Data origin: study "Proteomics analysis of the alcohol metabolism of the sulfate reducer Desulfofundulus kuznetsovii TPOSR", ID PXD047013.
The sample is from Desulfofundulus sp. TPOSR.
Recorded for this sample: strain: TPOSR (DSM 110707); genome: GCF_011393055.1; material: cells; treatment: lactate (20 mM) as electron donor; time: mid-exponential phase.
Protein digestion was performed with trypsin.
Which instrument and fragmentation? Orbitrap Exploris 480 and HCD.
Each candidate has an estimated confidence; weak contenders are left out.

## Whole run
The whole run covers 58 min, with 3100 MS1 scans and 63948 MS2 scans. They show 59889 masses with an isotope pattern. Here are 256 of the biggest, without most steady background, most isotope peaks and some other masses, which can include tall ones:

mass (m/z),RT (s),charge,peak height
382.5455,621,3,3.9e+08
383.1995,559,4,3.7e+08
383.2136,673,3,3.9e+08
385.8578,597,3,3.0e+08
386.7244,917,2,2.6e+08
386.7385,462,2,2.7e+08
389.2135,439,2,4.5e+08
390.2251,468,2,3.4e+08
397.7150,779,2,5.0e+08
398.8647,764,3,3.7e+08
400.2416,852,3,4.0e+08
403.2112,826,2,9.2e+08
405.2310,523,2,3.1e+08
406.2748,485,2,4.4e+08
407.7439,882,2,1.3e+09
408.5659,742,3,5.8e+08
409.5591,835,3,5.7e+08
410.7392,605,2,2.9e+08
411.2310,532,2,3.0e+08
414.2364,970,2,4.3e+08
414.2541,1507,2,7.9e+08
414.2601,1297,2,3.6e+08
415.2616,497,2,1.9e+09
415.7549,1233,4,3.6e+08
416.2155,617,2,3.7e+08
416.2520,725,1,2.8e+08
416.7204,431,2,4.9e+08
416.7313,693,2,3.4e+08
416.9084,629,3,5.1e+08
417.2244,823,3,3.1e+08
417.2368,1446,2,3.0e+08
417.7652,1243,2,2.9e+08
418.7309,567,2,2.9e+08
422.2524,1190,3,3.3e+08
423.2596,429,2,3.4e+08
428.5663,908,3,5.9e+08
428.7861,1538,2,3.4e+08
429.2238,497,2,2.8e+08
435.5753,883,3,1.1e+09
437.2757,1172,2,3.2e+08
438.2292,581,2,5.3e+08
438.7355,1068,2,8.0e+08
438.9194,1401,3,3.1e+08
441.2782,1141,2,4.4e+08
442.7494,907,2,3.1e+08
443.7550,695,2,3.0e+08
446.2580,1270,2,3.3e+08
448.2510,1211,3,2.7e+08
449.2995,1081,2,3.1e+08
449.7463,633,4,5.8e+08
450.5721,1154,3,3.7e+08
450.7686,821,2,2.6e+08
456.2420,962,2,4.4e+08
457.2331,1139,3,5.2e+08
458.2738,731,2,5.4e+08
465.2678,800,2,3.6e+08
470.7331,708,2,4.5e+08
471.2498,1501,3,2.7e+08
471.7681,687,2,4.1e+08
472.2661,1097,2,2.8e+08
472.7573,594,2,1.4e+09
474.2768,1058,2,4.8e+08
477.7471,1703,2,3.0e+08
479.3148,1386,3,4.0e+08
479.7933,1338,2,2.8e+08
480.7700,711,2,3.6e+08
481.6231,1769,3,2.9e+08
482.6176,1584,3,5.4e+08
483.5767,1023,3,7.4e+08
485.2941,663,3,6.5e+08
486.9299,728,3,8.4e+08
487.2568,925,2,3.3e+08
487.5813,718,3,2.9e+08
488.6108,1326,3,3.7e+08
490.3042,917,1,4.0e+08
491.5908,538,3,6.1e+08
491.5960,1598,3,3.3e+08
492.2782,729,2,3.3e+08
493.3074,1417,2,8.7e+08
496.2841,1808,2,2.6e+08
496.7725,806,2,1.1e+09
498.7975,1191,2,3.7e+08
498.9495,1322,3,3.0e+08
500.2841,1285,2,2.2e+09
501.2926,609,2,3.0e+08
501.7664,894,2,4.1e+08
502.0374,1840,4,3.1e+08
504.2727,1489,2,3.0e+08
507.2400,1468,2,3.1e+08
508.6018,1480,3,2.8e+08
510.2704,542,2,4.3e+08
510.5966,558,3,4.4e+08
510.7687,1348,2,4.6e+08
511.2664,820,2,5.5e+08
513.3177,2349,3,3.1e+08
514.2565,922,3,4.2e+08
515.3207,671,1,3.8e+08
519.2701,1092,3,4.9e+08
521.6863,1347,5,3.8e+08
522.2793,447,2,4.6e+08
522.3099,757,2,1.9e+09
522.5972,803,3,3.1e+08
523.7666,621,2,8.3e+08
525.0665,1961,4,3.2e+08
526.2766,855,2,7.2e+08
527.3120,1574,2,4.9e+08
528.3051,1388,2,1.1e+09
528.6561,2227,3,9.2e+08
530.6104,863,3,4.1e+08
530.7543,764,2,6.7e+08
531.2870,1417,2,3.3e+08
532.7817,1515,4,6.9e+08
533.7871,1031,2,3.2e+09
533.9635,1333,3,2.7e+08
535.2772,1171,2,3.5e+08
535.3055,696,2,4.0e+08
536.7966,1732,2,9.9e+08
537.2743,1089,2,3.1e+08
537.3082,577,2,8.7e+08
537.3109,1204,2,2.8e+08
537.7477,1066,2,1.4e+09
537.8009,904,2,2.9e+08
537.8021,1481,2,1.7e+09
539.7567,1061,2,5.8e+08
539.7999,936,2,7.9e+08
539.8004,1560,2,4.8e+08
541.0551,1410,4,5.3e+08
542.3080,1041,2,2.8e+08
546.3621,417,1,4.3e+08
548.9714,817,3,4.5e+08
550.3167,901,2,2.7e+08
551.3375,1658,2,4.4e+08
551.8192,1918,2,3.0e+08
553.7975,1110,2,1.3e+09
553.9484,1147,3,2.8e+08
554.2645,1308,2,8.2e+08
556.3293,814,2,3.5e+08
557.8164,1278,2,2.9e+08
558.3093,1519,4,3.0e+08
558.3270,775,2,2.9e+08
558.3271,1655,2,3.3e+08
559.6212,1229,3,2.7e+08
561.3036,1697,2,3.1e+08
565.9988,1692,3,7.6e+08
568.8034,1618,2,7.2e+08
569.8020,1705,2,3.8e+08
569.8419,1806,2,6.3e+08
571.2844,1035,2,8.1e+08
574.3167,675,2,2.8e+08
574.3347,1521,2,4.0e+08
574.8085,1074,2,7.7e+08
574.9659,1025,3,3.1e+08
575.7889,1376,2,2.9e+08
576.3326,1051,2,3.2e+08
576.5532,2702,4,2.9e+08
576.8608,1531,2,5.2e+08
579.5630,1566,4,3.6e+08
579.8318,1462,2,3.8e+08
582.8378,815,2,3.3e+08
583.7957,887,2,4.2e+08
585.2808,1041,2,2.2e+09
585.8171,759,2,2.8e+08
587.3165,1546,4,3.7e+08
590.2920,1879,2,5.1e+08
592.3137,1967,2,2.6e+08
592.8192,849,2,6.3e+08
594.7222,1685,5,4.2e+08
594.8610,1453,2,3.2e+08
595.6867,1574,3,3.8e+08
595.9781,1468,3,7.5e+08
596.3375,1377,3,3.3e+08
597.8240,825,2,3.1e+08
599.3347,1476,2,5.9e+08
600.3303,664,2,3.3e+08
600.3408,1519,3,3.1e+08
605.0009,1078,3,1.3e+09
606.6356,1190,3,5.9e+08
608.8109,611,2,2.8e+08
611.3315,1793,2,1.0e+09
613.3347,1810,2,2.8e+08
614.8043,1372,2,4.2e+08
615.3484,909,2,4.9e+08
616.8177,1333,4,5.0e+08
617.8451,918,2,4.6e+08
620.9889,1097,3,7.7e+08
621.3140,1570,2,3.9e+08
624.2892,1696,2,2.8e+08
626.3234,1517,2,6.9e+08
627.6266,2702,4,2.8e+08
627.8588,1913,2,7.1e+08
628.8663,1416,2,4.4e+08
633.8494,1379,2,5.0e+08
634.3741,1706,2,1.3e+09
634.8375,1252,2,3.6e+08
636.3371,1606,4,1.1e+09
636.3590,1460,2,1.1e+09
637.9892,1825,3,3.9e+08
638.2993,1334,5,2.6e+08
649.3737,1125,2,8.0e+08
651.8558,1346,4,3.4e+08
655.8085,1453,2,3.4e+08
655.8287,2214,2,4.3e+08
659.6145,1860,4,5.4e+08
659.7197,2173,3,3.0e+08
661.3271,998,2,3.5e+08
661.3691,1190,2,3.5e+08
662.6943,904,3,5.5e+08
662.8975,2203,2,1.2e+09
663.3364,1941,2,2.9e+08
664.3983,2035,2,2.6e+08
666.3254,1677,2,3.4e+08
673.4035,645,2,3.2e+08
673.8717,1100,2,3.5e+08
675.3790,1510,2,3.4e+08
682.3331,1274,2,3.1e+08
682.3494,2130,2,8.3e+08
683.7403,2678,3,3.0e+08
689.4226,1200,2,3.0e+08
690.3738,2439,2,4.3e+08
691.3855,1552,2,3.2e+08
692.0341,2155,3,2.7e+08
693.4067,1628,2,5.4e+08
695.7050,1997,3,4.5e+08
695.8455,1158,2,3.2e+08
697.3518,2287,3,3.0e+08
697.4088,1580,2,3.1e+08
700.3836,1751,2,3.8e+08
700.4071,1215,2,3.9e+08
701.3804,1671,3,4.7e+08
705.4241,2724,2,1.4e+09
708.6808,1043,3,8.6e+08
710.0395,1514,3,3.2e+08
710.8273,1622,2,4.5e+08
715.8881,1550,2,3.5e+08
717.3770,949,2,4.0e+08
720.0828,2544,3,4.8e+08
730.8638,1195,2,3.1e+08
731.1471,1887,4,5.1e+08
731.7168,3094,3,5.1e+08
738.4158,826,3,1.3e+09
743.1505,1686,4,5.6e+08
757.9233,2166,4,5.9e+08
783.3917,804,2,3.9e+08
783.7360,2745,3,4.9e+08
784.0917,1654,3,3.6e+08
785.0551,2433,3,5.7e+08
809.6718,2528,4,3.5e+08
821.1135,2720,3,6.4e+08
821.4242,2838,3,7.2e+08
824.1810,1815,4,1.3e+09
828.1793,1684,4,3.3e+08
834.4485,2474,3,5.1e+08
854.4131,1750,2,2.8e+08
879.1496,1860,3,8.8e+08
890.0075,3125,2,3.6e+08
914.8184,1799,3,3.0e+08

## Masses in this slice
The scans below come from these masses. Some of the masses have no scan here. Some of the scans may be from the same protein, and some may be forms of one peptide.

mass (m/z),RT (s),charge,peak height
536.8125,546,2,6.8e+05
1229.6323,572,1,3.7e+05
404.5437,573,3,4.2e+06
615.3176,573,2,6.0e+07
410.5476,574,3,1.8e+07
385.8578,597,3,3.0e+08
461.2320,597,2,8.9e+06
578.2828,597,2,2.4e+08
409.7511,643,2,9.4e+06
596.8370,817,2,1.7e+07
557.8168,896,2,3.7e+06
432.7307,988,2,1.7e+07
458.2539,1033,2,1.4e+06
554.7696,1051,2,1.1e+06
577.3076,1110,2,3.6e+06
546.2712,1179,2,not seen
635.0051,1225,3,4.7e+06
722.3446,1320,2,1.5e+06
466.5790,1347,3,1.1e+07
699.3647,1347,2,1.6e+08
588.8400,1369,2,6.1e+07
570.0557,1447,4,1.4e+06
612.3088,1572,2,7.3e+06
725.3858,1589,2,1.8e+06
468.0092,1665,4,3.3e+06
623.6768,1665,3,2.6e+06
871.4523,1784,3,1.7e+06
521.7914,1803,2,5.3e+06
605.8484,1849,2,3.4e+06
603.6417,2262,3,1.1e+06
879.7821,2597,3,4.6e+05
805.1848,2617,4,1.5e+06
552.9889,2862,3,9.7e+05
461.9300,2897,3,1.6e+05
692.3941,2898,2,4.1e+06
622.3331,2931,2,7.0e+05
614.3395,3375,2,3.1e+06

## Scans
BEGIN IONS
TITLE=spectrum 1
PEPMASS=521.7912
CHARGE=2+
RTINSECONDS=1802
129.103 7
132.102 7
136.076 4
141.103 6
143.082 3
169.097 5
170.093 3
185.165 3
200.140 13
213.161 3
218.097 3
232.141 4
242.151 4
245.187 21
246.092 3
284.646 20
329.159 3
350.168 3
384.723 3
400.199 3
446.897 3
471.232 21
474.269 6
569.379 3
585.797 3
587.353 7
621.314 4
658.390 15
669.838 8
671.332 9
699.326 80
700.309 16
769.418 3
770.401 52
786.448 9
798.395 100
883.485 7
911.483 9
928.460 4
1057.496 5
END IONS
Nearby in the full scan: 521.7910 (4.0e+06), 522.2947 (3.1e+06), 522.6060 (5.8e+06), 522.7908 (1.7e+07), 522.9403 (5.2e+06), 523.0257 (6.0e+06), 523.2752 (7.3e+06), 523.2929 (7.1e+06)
Assigned peaks:
y_1	132.102
y_2	245.187
b_3	329.159
b_4	400.199
b_5	471.232
b_6 2+	284.646
b_7	699.326
b_7 2+	350.168
b_8	798.395
b_9	911.483
a_7	671.332
a_8	770.401
a_9	883.485
AP-CO internal	141.103
AA internal	143.082
AP internal	169.097
VI-CO internal	185.165
VI internal	213.161
Assignment: RGDAAPMVIL
Probability: 99%

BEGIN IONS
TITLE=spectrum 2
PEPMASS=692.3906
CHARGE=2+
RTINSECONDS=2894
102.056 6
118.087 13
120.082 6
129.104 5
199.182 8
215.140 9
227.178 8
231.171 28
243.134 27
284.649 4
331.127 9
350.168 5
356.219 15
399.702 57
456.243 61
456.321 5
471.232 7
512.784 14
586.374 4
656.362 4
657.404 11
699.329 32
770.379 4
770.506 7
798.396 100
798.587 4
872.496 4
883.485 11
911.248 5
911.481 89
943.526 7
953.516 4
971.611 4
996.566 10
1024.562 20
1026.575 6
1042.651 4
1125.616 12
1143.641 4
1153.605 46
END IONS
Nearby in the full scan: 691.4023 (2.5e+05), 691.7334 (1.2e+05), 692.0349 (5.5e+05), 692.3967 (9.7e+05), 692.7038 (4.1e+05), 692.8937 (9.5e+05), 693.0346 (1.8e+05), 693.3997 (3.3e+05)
Relative to scan 1, the neutral mass is about 341.20 Da heavier. Recurring here: that scan's b_5, b_6 2+, b_7, b_7 2+, b_8 and b_9.
Assigned peaks:
y_1	118.087
y_2	231.171
b_5	471.232
b_6 2+	284.649
b_7	699.329
b_7 2+	350.168
b_8	798.396
b_8 2+	399.702
b_9	911.481
b_9 2+	456.243
b_10	1024.562
b_10 2+	512.784
b_11	1153.605
a_9	883.485
a_10	996.566
a_11	1125.616
IL-CO internal	199.182
LE-CO internal	215.140
IL internal	227.178
LE internal	243.134
ILE internal	356.219
Imm-E	102.056
Assignment: RGDAAPMVILELV
Probability: 99%

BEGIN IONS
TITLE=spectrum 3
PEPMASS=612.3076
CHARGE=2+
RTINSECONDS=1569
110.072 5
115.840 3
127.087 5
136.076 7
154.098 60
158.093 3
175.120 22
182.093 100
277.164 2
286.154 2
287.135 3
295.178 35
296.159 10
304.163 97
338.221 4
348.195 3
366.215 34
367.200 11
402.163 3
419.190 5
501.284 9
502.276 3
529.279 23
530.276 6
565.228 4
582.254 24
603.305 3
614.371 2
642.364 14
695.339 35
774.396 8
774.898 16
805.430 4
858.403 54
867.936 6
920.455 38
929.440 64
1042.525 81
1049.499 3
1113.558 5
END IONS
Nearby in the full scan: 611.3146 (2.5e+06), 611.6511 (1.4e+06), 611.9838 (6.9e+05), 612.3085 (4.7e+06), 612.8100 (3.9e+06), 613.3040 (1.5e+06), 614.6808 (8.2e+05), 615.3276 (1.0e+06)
Assigned peaks: none
Assignment: no peptide assigned

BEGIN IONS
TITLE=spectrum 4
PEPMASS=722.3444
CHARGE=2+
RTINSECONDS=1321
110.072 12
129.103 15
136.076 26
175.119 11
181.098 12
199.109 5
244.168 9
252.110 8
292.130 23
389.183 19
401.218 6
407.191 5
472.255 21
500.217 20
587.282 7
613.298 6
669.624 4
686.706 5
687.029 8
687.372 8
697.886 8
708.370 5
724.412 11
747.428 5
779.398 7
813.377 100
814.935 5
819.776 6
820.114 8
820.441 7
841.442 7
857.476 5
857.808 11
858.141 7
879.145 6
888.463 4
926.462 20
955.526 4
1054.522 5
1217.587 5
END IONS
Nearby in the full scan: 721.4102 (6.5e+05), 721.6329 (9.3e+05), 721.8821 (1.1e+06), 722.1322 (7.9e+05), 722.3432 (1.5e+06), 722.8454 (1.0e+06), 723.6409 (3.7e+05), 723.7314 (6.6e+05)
Assigned peaks:
y_1	175.119
y_3	401.218
y_4	472.255
y_5	587.282
y_7	813.377
y_7 2+	407.191
y_8	926.462
y_9	1054.522
y_10	1217.587
b_4-H2O	500.217
b_5-H2O	613.298
a_2	199.109
YQ internal	292.130
PYQ internal	389.183
Imm-Y	136.076
Assignment: EPYQLPEDAPER
Probability: 99%

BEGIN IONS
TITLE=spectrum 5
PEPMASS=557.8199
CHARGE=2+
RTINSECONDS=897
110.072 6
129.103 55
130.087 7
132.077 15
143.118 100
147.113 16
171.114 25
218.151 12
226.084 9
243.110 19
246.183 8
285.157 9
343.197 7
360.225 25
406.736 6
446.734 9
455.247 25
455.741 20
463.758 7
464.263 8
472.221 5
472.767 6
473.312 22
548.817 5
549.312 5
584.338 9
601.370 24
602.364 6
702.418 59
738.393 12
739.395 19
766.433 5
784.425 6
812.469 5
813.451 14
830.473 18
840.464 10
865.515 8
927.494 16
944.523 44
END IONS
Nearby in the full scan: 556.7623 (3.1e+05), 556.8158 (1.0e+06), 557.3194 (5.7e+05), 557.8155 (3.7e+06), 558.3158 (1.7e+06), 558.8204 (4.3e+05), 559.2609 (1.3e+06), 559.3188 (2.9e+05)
Assigned peaks:
y_1	147.113
y_2	246.183
y_3	360.225
y_4	473.312
y_5	601.370
y_6	702.418
y_7	830.473
y_8	944.523
y_8 2+	472.767
b_2	171.114
b_3	285.157
y_1-H2O	129.103
y_1-NH3	130.087
y_3-NH3	343.197
y_5-NH3	584.338
y_7-H2O	812.469
y_7-NH3	813.451
y_7-H2O 2+	406.736
y_8-NH3	927.494
y_8-H2O 2+	463.758
a_2	143.118
p-H2O 2+	548.817
NQ internal	243.110
NQTQ internal	472.221
y_8-H2O 2+ isotope	464.263
Assignment: GINQTQINVK
Probability: 99%

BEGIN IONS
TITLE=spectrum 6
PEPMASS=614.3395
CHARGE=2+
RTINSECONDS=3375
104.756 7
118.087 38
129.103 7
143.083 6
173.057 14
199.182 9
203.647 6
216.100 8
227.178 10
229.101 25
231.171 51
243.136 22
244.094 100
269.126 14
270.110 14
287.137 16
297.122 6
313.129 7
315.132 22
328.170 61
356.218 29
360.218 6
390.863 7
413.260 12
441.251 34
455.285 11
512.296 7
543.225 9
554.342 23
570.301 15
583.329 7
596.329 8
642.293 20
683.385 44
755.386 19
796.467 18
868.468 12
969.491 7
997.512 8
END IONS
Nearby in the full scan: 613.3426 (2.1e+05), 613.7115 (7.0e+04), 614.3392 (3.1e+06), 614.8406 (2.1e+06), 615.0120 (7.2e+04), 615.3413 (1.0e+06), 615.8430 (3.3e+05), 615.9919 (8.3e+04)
Against scan 2, this peptide measures about 156.10 Da lighter. Recurring here: scan 2's y_1 and y_2. Moved by the same mass: that scan's b_5 to 315.132 (b_4 here), b_7 to 543.225 (b_6 here), b_8 to 642.293 (b_7 here), b_9 to 755.386 (b_8 here), b_10 to 868.468 (b_9 here).
Assigned peaks:
y_1	118.087
y_2	231.171
y_3	360.218
b_2	173.057
b_3	244.094
b_4	315.132
b_6	543.225
b_7	642.293
b_8	755.386
b_9	868.468
b_10	997.512
y_4-H2O	455.285
b_4-H2O	297.122
a_3	216.100
a_4	287.137
AA internal	143.083
IL-CO internal	199.182
IL internal	227.178
PM internal	229.101
LE internal	243.136
PMV internal	328.170
ILE internal	356.218
PMVIL internal	554.342
PMVILE internal	683.385
Assignment: GDAAPMVILELV
Probability: 99%

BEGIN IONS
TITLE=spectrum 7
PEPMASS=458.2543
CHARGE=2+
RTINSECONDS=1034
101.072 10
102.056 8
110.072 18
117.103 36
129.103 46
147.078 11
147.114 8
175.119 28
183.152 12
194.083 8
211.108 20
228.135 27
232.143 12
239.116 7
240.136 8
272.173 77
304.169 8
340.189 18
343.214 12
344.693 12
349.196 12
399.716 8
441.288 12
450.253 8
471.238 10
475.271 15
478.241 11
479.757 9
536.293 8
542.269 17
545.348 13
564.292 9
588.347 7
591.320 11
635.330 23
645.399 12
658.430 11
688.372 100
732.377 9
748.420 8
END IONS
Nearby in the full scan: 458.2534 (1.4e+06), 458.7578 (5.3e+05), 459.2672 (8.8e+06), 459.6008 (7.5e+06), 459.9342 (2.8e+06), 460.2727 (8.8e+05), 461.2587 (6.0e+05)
Assigned peaks:
y_1	147.114
y_3	349.196
y_4	478.241
y_5	591.320
y_6	688.372
y_6 2+	344.693
b_2	228.135
y_1-H2O	129.103
y_7-H2O 2+	399.716
b_2-NH3	211.108
PLE internal	340.189
PLEMA internal	542.269
Imm-Q	101.072
Imm-E	102.056
Assignment: VQPLEMAK
Probability: 85%
Close rivals: anything else [15%]

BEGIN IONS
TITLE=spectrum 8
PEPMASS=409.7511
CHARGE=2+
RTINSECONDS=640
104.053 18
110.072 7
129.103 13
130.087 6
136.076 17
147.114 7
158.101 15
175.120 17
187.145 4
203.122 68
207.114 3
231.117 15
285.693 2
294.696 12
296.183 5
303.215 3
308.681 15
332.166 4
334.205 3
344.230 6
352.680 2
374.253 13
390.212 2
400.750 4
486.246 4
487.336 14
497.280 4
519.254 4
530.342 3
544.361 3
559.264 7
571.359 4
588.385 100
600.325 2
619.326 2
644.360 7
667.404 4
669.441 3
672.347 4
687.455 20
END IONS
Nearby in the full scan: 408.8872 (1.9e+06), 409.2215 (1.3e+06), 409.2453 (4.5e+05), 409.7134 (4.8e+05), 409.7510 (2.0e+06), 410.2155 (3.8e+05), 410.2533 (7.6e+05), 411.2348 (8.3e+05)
Assigned peaks:
y_1	175.120
y_2	303.215
y_3	374.253
y_4	487.336
y_5	588.385
y_5 2+	294.696
y_6	687.455
y_6 2+	344.230
b_2	231.117
b_3	332.166
y_5-NH3	571.359
y_5-H2O 2+	285.693
y_6-H2O	669.441
a_2	203.122
p-H2O 2+	400.750
Imm-M	104.053
Assignment: MVTLAKR
Probability: 99%

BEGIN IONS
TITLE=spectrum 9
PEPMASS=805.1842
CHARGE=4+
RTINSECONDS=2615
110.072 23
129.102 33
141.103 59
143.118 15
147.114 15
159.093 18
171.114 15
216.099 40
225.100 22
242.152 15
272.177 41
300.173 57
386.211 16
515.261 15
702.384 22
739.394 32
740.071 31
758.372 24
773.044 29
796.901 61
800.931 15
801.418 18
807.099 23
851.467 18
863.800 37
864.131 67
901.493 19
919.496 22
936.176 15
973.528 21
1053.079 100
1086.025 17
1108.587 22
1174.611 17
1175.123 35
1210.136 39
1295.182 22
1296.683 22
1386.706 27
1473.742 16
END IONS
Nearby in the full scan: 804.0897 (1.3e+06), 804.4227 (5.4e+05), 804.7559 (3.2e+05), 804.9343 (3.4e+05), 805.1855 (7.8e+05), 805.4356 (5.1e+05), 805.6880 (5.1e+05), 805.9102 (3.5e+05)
Assigned peaks:
y_1	147.114
y_16 2+	919.496
y_19 2+	1053.079
y_19 3+	702.384
y_21 2+	1174.611
y_22 2+	1210.136
y_22 3+	807.099
y_24 2+	1295.182
y_24 3+	863.800
y_25 3+	901.493
b_2	300.173
b_4	515.261
y_1-H2O	129.102
y_20-NH3 2+	1108.587
b_8-H2O	851.467
b_15-NH3 2+	800.931
a_2	272.177
LG-CO internal	143.118
LG internal	171.114
SQ internal	216.099
QL internal	242.152
Imm-H	110.072
Imm-W	159.093
y_24 3+ isotope	864.131
y_21 2+ isotope	1175.123
Assignment: IWSQLGIADQPGLHTWESLSWGRLPAGIK via the M+1 peak
Probability: 90%

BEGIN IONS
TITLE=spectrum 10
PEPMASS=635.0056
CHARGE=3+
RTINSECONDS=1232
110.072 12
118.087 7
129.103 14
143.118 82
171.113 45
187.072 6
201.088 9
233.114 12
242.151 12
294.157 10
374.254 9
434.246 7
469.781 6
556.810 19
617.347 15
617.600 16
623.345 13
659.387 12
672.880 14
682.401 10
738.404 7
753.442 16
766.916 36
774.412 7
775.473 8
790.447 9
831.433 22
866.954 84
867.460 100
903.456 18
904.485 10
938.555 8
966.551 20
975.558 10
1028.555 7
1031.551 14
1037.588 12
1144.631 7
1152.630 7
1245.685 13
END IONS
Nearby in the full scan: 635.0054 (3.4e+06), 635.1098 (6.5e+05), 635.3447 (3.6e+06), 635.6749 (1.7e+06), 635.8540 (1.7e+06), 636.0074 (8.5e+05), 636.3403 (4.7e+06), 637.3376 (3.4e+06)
Assigned peaks:
y_3	374.254
y_6	659.387
y_7	774.412
y_8	903.456
y_9	1031.551
y_10	1144.631
y_11	1245.685
y_11 2+	623.345
y_12 2+	672.880
y_13 2+	738.404
y_14 2+	766.916
y_15 2+	831.433
y_16 2+	866.954
b_2	171.113
b_3	242.151
a_2	143.118
EG internal	187.072
AE internal	201.088
y_16 2+ isotope	867.460
Assignment: AVAEGMVTLKEDGIDKAR
Probability: 99%
Another precursor seems to contribute: AVNRQLAGGVADV (2+, m/z 635.35): y_1 118.087, y_2 233.114, b_6 682.401, b_7 753.442, b_10 966.551, b_11 1037.588

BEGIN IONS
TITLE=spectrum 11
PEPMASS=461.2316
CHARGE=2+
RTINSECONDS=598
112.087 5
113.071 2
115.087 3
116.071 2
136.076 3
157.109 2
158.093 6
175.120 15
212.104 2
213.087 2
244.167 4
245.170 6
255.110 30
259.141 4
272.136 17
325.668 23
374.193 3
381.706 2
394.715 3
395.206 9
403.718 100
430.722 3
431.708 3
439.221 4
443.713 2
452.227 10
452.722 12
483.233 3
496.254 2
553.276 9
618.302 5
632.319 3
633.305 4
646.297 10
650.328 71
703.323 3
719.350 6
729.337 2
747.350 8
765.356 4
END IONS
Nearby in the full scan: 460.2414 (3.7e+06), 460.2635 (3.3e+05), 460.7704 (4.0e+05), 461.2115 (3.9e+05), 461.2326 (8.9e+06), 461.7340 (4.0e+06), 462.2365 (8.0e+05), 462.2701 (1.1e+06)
Assigned peaks:
y_1	175.120
y_4	496.254
y_5	553.276
y_6	650.328
y_6 2+	325.668
y_7 2+	403.718
b_2	272.136
b_5	483.233
b_6	646.297
b_7	747.350
y_1-H2O	157.109
y_1-NH3	158.093
y_2-NH3	259.141
y_6-H2O	632.319
y_6-NH3	633.305
y_7-H2O 2+	394.715
y_7-NH3 2+	395.206
b_2-NH3	255.110
b_7-H2O	729.337
a_6	618.302
a_7	719.350
p-H2O 2+	452.227
p-NH3 2+	452.722
PGG internal	212.104
Imm-R-NH3	112.087
Imm-Y	136.076
Assignment: DRPGGYTR
Probability: 99%

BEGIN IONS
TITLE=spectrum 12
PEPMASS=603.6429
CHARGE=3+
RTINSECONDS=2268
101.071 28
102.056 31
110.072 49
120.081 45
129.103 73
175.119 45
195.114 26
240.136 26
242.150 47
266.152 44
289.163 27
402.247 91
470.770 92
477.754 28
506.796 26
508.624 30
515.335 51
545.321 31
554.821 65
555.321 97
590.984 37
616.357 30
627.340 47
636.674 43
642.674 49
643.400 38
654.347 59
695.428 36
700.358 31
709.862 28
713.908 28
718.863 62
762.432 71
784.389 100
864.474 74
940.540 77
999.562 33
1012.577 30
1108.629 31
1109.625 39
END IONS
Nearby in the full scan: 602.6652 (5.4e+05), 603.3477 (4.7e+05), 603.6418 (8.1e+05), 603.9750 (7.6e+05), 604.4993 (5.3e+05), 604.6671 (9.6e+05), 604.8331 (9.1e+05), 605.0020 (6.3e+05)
Assigned peaks: none
Assignment: unknown

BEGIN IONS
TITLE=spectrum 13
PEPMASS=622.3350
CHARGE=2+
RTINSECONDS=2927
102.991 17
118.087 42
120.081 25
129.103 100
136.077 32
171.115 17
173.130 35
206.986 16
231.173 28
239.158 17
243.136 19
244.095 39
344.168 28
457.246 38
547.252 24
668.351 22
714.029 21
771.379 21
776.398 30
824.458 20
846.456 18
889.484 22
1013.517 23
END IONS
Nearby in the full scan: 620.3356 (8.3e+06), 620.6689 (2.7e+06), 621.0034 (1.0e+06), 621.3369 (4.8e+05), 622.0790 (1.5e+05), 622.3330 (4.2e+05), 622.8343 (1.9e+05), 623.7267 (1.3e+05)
Compared with scan 6, this peptide measures about 15.99 Da heavier. Recurring here: that scan's b_3, y_1 and y_2. Shifted by that mass: scan 6's b_8 to 771.379, b_10 to 1013.517.
Assigned peaks:
y_1	118.087
y_2	231.173
b_3	244.095
b_8	771.379
b_10	1013.517
PM(ox)V internal	344.168
Assignment: GDAAPM(ox)VILELV
Probability: 90%

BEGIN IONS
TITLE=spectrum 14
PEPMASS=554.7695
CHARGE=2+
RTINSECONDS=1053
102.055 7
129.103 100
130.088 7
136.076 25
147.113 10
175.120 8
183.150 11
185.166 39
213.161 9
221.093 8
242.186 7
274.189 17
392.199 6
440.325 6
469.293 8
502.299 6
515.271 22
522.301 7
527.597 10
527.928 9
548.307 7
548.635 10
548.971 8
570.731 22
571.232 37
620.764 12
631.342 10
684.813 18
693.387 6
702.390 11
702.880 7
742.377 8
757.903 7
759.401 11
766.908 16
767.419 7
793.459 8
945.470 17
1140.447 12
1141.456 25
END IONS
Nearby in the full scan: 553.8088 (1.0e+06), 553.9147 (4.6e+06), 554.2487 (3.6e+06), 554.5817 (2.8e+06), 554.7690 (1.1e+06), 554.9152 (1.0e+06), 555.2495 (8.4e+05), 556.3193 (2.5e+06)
Assigned peaks:
y_1	175.120
y_2	274.189
y_4	502.299
y_5	631.342
y_6	759.401
y_8	945.470
b_2	221.093
y_6-NH3	742.377
Imm-E	102.055
Imm-Y	136.076
Assignment: YGEQEIDVR
Probability: 99%

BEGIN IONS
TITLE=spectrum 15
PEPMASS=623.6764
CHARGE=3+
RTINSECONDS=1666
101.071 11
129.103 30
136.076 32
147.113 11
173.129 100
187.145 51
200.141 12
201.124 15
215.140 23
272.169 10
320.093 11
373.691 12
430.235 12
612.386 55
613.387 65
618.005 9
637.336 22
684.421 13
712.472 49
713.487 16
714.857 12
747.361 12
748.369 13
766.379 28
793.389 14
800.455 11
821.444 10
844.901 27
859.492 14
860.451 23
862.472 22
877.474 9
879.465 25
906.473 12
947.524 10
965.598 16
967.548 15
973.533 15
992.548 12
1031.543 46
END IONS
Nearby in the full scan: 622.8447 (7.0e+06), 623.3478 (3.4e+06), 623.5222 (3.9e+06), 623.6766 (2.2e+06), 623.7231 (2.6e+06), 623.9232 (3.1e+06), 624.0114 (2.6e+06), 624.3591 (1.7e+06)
Assigned peaks:
y_1	147.113
y_6	637.336
y_7	766.379
y_8	879.465
y_9	992.548
y_15 2+	821.444
b_8	877.474
y_1-H2O	129.103
y_7-H2O	748.369
y_16-NH3 2+	862.472
b_7-NH3	747.361
b_7-H2O 2+	373.691
b_8-NH3	860.451
b_8-H2O 2+	430.235
b_9-NH3	973.533
a_1	101.071
a_2	200.141
p-NH3 3+	618.005
Assignment: QVVGHGWLLLESGKMSK
Probability: 90%

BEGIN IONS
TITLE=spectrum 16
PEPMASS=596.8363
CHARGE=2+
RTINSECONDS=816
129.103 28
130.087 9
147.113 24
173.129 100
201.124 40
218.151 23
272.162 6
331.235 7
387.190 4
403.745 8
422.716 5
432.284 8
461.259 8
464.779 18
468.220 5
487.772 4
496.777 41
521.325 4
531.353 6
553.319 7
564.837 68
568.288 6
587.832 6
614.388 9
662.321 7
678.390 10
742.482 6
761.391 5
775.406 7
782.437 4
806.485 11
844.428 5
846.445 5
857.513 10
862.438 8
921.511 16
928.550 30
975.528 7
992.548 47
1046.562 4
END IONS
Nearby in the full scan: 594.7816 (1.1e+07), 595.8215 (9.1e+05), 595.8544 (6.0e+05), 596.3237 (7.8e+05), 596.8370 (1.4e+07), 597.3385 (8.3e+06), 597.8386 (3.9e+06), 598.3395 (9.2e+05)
Assigned peaks:
y_1	147.113
y_2	218.151
y_3	331.235
y_4	432.284
y_5	531.353
y_6	678.390
y_7	806.485
y_7 2+	403.745
y_8	921.511
y_8 2+	461.259
y_9	992.548
y_9 2+	496.777
y_10 2+	553.319
b_2	201.124
b_3	272.162
b_4	387.190
b_6	662.321
b_7	761.391
b_8	862.438
b_9	975.528
b_10	1046.562
y_1-H2O	129.103
y_1-NH3	130.087
y_6-CH4SO	614.388
y_7-CH4SO	742.482
y_8-CH4SO	857.513
y_9-CH4SO	928.550
y_9-CH4SO 2+	464.779
y_9-H2O 2+	487.772
y_10-CH4SO 2+	521.325
b_8-H2O	844.428
b_8-H2O 2+	422.716
a_2	173.129
p-CH4SO 2+	564.837
p-H2O 2+	587.832
Assignment: SIADKM(ox)VTLAK
Probability: 99%

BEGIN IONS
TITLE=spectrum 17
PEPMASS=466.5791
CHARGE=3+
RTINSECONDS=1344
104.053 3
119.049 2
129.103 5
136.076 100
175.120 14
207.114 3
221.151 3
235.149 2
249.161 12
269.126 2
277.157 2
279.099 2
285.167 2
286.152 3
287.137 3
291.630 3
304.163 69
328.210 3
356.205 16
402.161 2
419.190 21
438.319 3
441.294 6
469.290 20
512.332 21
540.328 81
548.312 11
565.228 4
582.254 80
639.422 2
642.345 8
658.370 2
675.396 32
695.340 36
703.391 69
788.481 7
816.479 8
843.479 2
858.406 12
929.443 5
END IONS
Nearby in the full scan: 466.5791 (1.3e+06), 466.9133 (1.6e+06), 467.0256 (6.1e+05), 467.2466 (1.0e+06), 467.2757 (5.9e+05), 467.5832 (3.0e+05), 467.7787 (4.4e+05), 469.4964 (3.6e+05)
Assigned peaks:
y_1	175.120
y_2	304.163
y_3	419.190
y_4	582.254
y_4 2+	291.630
y_5	695.340
y_6	858.406
y_7	929.443
b_2	285.167
b_3	356.205
b_4	469.290
b_4 2+	235.149
b_5	540.328
b_6	703.391
b_7	816.479
y_2-H2O	286.152
y_2-NH3	287.137
y_3-NH3	402.161
y_4-NH3	565.228
a_3	328.210
a_4	441.294
a_5	512.332
a_6	675.396
a_7	788.481
YI-CO internal	249.161
YI internal	277.157
YD internal	279.099
Imm-Y	136.076
Assignment: RQALAYIYDER
Probability: 99%

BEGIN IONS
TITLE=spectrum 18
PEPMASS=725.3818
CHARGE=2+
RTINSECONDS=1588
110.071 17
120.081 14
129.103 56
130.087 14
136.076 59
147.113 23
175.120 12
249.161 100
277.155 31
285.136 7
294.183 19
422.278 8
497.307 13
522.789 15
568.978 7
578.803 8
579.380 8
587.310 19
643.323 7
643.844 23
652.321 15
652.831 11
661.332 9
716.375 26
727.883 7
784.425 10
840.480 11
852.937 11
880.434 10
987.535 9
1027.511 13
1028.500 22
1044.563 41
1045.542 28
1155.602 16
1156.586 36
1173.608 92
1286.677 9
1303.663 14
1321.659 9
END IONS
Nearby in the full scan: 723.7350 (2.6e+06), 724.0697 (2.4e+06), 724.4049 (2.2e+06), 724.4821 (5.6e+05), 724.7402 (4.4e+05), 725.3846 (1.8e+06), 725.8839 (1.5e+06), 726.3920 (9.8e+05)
Assigned peaks:
y_1	147.113
y_2	294.183
y_3	422.278
y_6	840.480
y_7	987.535
y_8	1044.563
y_8 2+	522.789
y_9	1173.608
y_9 2+	587.310
y_10	1286.677
y_10 2+	643.844
b_2	277.155
b_8	1028.500
b_9	1156.586
b_9 2+	578.803
b_10	1303.663
b_10 2+	652.321
y_1-H2O	129.103
y_1-NH3	130.087
y_9-H2O	1155.602
b_10-H2O 2+	643.323
a_2	249.161
p-H2O 2+	716.375
Imm-F	120.081
Imm-Y	136.076
Assignment: YIEGFFRDKFK
Probability: 99%

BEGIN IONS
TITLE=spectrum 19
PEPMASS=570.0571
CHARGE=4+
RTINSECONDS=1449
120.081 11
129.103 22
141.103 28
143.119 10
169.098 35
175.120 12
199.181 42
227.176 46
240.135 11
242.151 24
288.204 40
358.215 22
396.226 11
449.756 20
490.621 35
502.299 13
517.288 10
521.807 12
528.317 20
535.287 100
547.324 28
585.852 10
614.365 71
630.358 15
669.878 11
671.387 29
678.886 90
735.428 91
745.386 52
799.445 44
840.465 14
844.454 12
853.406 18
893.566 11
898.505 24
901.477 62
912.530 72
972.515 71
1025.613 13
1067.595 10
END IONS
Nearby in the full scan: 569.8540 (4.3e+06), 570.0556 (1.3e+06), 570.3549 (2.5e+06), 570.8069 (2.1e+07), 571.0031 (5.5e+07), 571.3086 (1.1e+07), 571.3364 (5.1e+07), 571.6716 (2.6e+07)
Assigned peaks:
y_1	175.120
Assignment: AATTGHLVLSSLHTNDAAGALTR
Probability: 60%
Close rivals: anything else [40%]

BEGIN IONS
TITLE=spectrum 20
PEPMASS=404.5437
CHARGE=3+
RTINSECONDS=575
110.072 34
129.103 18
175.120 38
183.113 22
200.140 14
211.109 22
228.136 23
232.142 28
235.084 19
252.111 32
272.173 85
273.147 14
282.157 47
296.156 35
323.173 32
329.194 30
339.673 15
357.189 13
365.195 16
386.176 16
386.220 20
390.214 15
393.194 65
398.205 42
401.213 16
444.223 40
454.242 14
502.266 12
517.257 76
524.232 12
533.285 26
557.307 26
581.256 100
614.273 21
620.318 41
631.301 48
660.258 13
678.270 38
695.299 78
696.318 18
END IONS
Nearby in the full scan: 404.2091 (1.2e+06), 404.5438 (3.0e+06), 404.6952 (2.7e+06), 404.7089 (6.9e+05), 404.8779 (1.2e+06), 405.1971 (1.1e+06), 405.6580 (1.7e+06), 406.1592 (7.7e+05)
Assigned peaks:
y_1	175.120
y_2	272.173
y_3	401.213
y_4	502.266
y_6 2+	357.189
b_3	386.176
y_6-NH3	696.318
Assignment: DNRIQT(-h2o)TEPR
Probability: 70%
Close rivals: D(-h2o)NRIQTTEPR [10%]; anything else [20%]
The fragments leave the site open.

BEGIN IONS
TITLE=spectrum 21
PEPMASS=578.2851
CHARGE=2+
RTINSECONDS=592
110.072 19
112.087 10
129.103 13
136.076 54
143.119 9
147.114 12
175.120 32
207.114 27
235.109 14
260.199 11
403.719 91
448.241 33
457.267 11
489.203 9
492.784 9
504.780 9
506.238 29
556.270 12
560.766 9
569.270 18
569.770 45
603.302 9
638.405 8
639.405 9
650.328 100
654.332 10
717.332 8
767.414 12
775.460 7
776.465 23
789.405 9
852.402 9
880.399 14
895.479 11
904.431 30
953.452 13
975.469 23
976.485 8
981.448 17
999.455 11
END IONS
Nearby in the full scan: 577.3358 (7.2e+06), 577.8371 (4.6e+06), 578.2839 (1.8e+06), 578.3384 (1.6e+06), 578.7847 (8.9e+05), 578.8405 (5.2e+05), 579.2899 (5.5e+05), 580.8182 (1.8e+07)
Against scan 11, this peptide measures about 234.11 Da heavier. The two peak together, so the shorter may have broken off the longer in the ion source. The peaks in common include scan 11's y_1, y_6 and y_7 2+. Shifted by that mass: that scan's b_2 to 506.238 (b_4 here), b_5 to 717.332 (b_7 here), b_6 to 880.399 (b_8 here), b_7 to 981.448 (b_9 here).
Assigned peaks:
y_1	175.120
y_6	650.328
y_7 2+	403.719
b_2	235.109
b_4	506.238
b_7	717.332
b_8	880.399
b_9	981.448
y_7-NH3	789.405
y_8-NH3	904.431
y_9-NH3	975.469
a_2	207.114
a_8	852.402
a_9	953.452
p-NH3 2+	569.770
Imm-R-NH3	112.087
Imm-Y	136.076
Assignment: YADRPGGYTR
Probability: 99%

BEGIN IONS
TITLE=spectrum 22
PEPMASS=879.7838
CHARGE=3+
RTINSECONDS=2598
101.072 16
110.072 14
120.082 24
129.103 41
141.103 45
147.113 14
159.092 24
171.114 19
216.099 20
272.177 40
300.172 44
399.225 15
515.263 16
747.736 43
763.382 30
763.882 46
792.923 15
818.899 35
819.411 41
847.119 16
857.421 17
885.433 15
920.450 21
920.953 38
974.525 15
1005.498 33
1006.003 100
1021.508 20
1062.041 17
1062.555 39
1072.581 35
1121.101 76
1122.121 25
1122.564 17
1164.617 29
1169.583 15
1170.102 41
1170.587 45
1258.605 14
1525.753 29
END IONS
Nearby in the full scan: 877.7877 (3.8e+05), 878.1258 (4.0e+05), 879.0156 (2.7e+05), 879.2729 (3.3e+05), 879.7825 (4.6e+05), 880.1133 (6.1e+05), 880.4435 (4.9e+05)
Assigned peaks:
y_10	1258.605
y_13	1525.753
y_13 2+	763.382
y_16 2+	920.450
y_18 2+	1005.498
y_19 2+	1062.041
y_21 2+	1169.583
b_2	300.172
b_4	515.263
y_14-NH3 2+	818.899
a_2	272.177
Imm-Q	101.072
Imm-H	110.072
Imm-W	159.092
y_13 2+ isotope	763.882
y_16 2+ isotope	920.953
Assignment: IWSQLGIADQPGLHTWESLSWGR
Probability: 90%

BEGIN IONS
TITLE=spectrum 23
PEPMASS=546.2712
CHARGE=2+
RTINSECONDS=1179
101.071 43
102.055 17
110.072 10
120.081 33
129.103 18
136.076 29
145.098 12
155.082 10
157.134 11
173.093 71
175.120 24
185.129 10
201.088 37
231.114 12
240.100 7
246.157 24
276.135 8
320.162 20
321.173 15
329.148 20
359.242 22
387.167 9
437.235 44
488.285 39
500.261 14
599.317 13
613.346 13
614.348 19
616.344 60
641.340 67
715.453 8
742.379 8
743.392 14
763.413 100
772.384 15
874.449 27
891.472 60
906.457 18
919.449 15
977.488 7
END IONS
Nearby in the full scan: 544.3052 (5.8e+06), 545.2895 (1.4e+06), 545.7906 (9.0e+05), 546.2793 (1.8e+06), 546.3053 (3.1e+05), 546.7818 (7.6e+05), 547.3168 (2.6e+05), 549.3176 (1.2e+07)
Assigned peaks:
y_1	175.120
y_6	641.340
y_6 2+	321.173
y_7	772.384
y_8	919.449
b_2	173.093
b_3	320.162
b_2-H2O	155.082
a_2	145.098
Imm-F	120.081
Assignment: TAFMPNTPGR
Probability: 80%
Close rivals: anything else [20%]

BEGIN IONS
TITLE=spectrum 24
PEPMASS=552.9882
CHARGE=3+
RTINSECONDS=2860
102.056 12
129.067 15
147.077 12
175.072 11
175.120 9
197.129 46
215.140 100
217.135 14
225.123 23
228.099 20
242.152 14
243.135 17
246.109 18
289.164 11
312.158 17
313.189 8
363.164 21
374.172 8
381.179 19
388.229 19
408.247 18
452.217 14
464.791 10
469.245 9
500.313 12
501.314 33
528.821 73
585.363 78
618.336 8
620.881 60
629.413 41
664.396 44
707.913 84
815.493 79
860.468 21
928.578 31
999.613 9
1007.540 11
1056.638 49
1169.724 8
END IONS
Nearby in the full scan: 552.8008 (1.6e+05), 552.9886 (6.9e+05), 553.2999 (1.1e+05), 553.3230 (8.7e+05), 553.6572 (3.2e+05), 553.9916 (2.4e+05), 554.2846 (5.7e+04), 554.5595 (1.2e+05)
Assigned peaks:
y_1	175.120
y_2	289.164
y_3	388.229
y_4	501.314
y_5	629.413
y_6	815.493
y_6 2+	408.247
y_7	928.578
y_7 2+	464.791
y_8	999.613
y_8 2+	500.313
y_9	1056.638
y_9 2+	528.821
y_10	1169.724
y_10 2+	585.363
y_11 2+	620.881
y_12 2+	664.396
y_13 2+	707.913
b_2	243.135
b_2-H2O	225.123
b_3-H2O	312.158
a_1	102.056
a_2	215.140
GA internal	129.067
SS-CO internal	147.077
SS internal	175.072
SSA-H2O internal	228.099
ALG internal	242.152
SSA internal	246.109
ALGA internal	313.189
Assignment: ELSSALGAIWKLVNR
Probability: 99%

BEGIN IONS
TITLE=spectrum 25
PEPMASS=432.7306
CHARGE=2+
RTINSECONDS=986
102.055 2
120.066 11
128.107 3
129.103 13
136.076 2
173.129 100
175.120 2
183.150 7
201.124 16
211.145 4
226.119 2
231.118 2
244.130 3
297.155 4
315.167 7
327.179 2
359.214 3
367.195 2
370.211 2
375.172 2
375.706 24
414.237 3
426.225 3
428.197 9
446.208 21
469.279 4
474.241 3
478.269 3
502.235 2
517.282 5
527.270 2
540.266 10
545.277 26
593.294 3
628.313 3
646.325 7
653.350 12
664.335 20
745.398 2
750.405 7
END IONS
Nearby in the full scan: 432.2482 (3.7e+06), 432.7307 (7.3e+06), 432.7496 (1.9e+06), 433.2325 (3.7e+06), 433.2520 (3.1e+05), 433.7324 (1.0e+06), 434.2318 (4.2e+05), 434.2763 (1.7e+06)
Relative to scan 16, the neutral mass is about 328.21 Da lighter. Shared peaks include scan 16's b_2. Shifted by that mass, divided by the ion's charge: that scan's y_7 to 478.269 (y_4 here), y_8 to 593.294 (y_5 here), y_8 2+ to 297.155 (y_5 2+ here), y_9 to 664.335 (y_6 here).
Assigned peaks:
y_1	120.066
y_4	478.269
y_5	593.294
y_5 2+	297.155
y_6	664.335
b_2	201.124
b_6	646.325
b_7	745.398
y_1-H2O	102.055
b_6-H2O	628.313
a_2	173.129
MV internal	231.118
DK internal	244.130
ADK internal	315.167
KMV internal	359.214
DKM internal	375.172
ADKM internal	446.208
DKMV internal	474.241
Assignment: SIADKMVT
Probability: 98%

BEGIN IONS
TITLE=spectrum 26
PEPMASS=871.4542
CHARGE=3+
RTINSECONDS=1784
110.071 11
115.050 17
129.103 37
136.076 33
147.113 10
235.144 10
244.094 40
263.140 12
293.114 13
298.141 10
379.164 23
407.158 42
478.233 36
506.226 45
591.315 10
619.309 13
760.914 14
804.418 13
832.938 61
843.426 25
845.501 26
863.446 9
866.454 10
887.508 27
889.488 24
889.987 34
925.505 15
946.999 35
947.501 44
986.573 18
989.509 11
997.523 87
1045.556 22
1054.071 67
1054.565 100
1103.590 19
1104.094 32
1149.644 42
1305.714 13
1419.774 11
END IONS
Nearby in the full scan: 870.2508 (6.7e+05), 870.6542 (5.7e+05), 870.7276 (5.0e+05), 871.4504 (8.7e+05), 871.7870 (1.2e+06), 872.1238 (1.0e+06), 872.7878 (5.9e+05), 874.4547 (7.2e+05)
Assigned peaks:
y_1	147.113
y_8	887.508
y_9	986.573
y_10	1149.644
y_12	1305.714
y_13	1419.774
y_14 2+	760.914
y_16 2+	832.938
y_17 2+	889.488
y_18 2+	946.999
y_19 2+	997.523
y_20 2+	1054.071
y_21 2+	1103.590
b_2	115.050
b_3	244.094
b_4	407.158
b_5	506.226
b_6	619.309
y_1-H2O	129.103
y_20-NH3 2+	1045.556
a_4	379.164
a_5	478.233
a_6	591.315
YV-CO internal	235.144
YV internal	263.140
EY internal	293.114
Imm-Y	136.076
y_17 2+ isotope	889.987
y_18 2+ isotope	947.501
y_20 2+ isotope	1054.565
y_21 2+ isotope	1104.094
Assignment: GGEYVITDLGSTNGVYVNGVRVNTK
Probability: 99%

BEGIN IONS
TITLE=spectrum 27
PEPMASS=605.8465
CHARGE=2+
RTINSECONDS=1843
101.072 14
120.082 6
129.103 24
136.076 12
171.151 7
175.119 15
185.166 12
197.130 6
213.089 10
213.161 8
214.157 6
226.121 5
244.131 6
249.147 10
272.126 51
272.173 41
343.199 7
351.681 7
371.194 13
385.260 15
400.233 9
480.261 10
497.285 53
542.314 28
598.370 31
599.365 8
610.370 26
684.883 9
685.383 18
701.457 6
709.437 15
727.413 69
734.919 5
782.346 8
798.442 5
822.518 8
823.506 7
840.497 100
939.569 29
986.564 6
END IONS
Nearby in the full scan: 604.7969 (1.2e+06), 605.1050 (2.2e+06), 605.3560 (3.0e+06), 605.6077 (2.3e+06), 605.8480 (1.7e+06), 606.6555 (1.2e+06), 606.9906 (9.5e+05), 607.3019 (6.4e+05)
Assigned peaks:
y_1	175.119
y_2	272.173
y_3	385.260
y_5	598.370
y_6	727.413
y_7	840.497
y_8	939.569
b_3	272.126
b_4	371.194
a_3	244.131
a_4	343.199
VL-CO internal	185.166
VL internal	213.161
Assignment: GDVVLENVIPR
Probability: 50%
Close rivals: GDVLVENVIPR [25%]; anything else [25%]
These differ by one swap of neighbours.

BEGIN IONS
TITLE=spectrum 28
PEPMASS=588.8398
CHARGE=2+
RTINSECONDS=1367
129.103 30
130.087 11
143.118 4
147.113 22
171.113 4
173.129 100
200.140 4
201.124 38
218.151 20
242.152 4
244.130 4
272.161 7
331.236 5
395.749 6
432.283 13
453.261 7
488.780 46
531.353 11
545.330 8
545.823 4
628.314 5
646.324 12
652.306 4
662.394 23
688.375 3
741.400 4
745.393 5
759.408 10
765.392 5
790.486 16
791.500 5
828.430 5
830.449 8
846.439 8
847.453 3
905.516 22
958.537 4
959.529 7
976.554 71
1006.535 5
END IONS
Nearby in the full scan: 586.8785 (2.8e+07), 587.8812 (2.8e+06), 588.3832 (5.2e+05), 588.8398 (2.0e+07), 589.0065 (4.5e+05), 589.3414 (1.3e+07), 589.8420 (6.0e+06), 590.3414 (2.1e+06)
Against scan 16, the neutral mass is about 15.99 Da lighter. Recurring here: scan 16's b_2, b_3, y_1, y_2, y_3, y_4 and y_5. Moved by the same mass: scan 16's b_6 to 646.324, b_7 to 745.393, b_8 to 846.439, b_9 to 959.529, y_6 to 662.394.
Assigned peaks:
y_1	147.113
y_2	218.151
y_3	331.236
y_4	432.283
y_5	531.353
y_6	662.394
y_7	790.486
y_7 2+	395.749
y_8	905.516
y_8 2+	453.261
y_9	976.554
y_9 2+	488.780
b_2	201.124
b_3	272.161
b_6	646.324
b_7	745.393
b_8	846.439
b_9	959.529
y_1-H2O	129.103
y_1-NH3	130.087
y_2-H2O	200.140
y_9-H2O	958.537
b_6-H2O	628.314
b_8-H2O	828.430
a_2	173.129
DK internal	244.130
Assignment: SIADKMVTLAK
Probability: 99%

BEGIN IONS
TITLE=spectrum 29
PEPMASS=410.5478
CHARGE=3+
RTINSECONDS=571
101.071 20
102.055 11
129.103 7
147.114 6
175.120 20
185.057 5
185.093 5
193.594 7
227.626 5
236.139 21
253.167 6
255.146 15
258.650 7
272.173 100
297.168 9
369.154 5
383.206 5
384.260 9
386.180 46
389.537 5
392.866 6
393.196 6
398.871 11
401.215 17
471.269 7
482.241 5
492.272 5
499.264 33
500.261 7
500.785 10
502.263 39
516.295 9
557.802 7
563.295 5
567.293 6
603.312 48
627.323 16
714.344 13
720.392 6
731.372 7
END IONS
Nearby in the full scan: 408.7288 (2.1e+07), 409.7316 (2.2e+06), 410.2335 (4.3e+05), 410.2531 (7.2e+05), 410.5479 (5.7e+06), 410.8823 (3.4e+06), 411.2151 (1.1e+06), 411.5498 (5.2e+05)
Assigned peaks:
y_1	175.120
y_2	272.173
y_3	401.215
y_4	502.263
y_5	603.312
y_6	731.372
y_8 2+	500.785
y_9 2+	557.802
b_3	386.180
b_3 2+	193.594
b_4	499.264
b_5	627.323
y_2-NH3	255.146
y_3-H2O	383.206
y_6-NH3	714.344
y_8-NH3 2+	492.272
b_3-NH3	369.154
b_4-NH3	482.241
a_4	471.269
Imm-Q	101.071
Imm-E	102.055
Assignment: DNRIQTTEPR
Probability: 99%

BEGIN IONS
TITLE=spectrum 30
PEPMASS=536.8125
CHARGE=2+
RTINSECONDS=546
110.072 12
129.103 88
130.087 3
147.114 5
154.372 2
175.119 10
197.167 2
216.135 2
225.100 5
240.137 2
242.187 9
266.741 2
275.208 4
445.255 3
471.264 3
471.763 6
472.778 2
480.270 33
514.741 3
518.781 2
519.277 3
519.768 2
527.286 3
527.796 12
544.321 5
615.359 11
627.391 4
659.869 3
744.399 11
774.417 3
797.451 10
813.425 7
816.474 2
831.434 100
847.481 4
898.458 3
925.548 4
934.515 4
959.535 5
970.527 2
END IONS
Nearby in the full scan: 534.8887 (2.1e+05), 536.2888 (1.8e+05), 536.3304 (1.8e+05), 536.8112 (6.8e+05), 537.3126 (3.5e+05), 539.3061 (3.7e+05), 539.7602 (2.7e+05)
Assigned peaks:
y_1	175.119
y_4	445.255
y_5	544.321
y_6	615.359
y_7	744.399
y_8	831.434
y_9	959.535
y_9 2+	480.270
b_2	242.187
y_8-H2O	813.425
y_9-H2O 2+	471.264
KS internal	216.135
Assignment: IKSEAVNGVR
Probability: 99%

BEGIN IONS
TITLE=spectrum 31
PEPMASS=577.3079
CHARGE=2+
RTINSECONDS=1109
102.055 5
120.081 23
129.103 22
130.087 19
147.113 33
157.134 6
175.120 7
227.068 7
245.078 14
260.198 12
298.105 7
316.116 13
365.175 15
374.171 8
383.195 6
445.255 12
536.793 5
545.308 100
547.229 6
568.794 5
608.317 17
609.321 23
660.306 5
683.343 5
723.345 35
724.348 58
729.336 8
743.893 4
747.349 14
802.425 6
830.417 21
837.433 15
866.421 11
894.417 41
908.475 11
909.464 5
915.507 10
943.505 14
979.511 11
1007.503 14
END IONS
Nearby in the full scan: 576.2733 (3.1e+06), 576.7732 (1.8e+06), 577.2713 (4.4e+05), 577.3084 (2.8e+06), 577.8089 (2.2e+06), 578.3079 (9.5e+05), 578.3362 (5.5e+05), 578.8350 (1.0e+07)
Assigned peaks:
y_1	147.113
y_2	260.198
b_4	547.229
b_6	747.349
b_7	894.417
b_8	1007.503
y_1-H2O	129.103
y_1-NH3	130.087
b_6-H2O	729.336
b_6-H2O 2+	365.175
b_7-CH4SO	830.417
b_8-CH4SO	943.505
a_7	866.421
a_8	979.511
p-CH4SO 2+	545.308
p-NH3 2+	568.794
Imm-E	102.055
Imm-F	120.081
Assignment: RNEM(ox)ISFIK
Probability: 99%

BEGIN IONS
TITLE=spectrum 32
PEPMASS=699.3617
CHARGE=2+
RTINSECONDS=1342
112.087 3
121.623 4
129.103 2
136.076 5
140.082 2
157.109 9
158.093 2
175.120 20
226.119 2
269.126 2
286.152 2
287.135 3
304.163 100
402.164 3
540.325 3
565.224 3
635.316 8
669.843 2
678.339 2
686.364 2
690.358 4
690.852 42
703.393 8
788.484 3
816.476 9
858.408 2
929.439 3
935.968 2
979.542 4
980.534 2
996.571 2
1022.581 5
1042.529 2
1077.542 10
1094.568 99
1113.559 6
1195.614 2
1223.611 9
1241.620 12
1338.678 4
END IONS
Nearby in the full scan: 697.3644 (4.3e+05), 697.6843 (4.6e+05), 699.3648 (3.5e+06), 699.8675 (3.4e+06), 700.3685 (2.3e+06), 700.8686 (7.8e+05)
The same neutral mass as scan 17, at another charge and at about the same time. The peaks in common include scan 17's b_5, b_6, b_7, y_1, y_2, y_6 and y_7.
Assigned peaks:
y_1	175.120
y_2	304.163
y_6	858.408
y_7	929.439
y_8	1042.529
y_9	1113.559
y_10	1241.620
b_5	540.325
b_6	703.393
b_7	816.476
b_8	979.542
b_9	1094.568
b_10	1223.611
y_1-H2O	157.109
y_1-NH3	158.093
y_2-H2O	286.152
y_2-NH3	287.135
y_3-NH3	402.164
y_4-NH3	565.224
b_6-NH3	686.364
b_9-NH3	1077.542
a_7	788.484
a_10	1195.614
p-H2O 2+	690.358
p-NH3 2+	690.852
Imm-R-NH3	112.087
Imm-Y	136.076
Assignment: RQALAYIYDER
Probability: 90%

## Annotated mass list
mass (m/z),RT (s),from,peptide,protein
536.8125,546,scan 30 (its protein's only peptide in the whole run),IKSEAVNGVR,Aldehyde:ferredoxin oxidoreductase (A0A1M6JYS5) (rests on one peptide)
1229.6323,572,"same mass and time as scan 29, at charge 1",DNRIQTTEPR,rplQ
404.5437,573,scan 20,DNRIQT(-h2o)TEPR (uncertain),"rplQ, if the peptide is right"
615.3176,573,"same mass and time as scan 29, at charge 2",DNRIQTTEPR,rplQ
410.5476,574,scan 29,DNRIQTTEPR,rplQ
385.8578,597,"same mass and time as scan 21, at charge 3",YADRPGGYTR,rplQ
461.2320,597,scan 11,DRPGGYTR,rplQ
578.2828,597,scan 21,YADRPGGYTR,rplQ
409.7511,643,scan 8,MVTLAKR,rplQ
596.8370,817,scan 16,SIADKM(ox)VTLAK,rplQ
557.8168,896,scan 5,GINQTQINVK,Type II secretion system protein E (GspE) (A0A1M6GFN5)
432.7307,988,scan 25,SIADKMVT,rplQ
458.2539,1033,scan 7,VQPLEMAK,FHA domain-containing protein (A0A1M6BPK1)
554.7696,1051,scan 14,YGEQEIDVR,Type II secretion system protein E (GspE) (A0A1M6GFN5)
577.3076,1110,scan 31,RNEM(ox)ISFIK,metG
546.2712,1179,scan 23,TAFMPNTPGR (uncertain),"metG, if the peptide is right"
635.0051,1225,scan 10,AVAEGMVTLKEDGIDKAR,Type II secretion system protein E (GspE) (A0A1M6GFN5)
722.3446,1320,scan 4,EPYQLPEDAPER,Type II secretion system protein E (GspE) (A0A1M6GFN5)
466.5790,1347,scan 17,RQALAYIYDER,rplQ
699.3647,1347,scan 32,RQALAYIYDER,rplQ
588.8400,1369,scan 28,SIADKMVTLAK,rplQ
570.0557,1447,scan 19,AATTGHLVLSSLHTNDAAGALTR (uncertain),"Type II secretion system protein E (GspE) (A0A1M6GFN5), if the peptide is right"
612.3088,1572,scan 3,unknown,-
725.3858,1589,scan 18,YIEGFFRDKFK,FHA domain-containing protein (A0A1M6BPK1)
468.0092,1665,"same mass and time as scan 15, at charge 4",QVVGHGWLLLESGKMSK,metG
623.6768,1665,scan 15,QVVGHGWLLLESGKMSK,metG
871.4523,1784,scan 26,GGEYVITDLGSTNGVYVNGVRVNTK,FHA domain-containing protein (A0A1M6BPK1)
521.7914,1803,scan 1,RGDAAPMVIL,rplQ
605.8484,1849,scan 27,GDVVLENVIPR (only a guess),-
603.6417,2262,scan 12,unknown,-
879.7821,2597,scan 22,IWSQLGIADQPGLHTWESLSWGR,metG
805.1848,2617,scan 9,IWSQLGIADQPGLHTWESLSWGRLPAGIK via the M+1 peak,metG
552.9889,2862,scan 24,ELSSALGAIWKLVNR,metG
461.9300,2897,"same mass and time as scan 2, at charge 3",RGDAAPMVILELV,rplQ
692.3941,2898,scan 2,RGDAAPMVILELV,rplQ
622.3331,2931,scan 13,GDAAPM(ox)VILELV,rplQ
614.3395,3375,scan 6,GDAAPMVILELV,rplQ

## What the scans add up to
- Scans 1, 2, 6, 8, 11, 13, 16, 17, 21, 25, 28, 29 and 32: 10 peptides of Large ribosomal subunit protein bL17 (rplQ, A0A1M6GAK4, Desulfofundulus thermosubterraneus). These scans cover residues 27-36, 42-53, 60-70, 83-92 and 100-112 of its 112 residues. Scan 20 may belong here too.
- Scans 4, 5, 10 and 14: 4 peptides of Type II secretion system protein E (GspE) (SAMN02745219_01718, A0A1M6GFN5, Desulfofundulus thermosubterraneus). These scans cover residues 260-268, 359-368, 460-471 and 531-548 of its 565 residues. Scan 19 may belong here too.
- Scans 7, 18 and 26: 3 peptides of FHA domain-containing protein (SAMN02745219_00464, A0A1M6BPK1, Desulfofundulus thermosubterraneus). These scans cover residues 14-24, 27-34 and 215-239 of its 259 residues.
- Scans 9, 15, 22, 24 and 31: 5 peptides of Methionine--tRNA ligase (metG, A0A1M6HVC8, Desulfofundulus thermosubterraneus). These scans cover residues 187-195, 283-299, 403-417 and 469-497 of its 517 residues. Scan 23 may belong here too.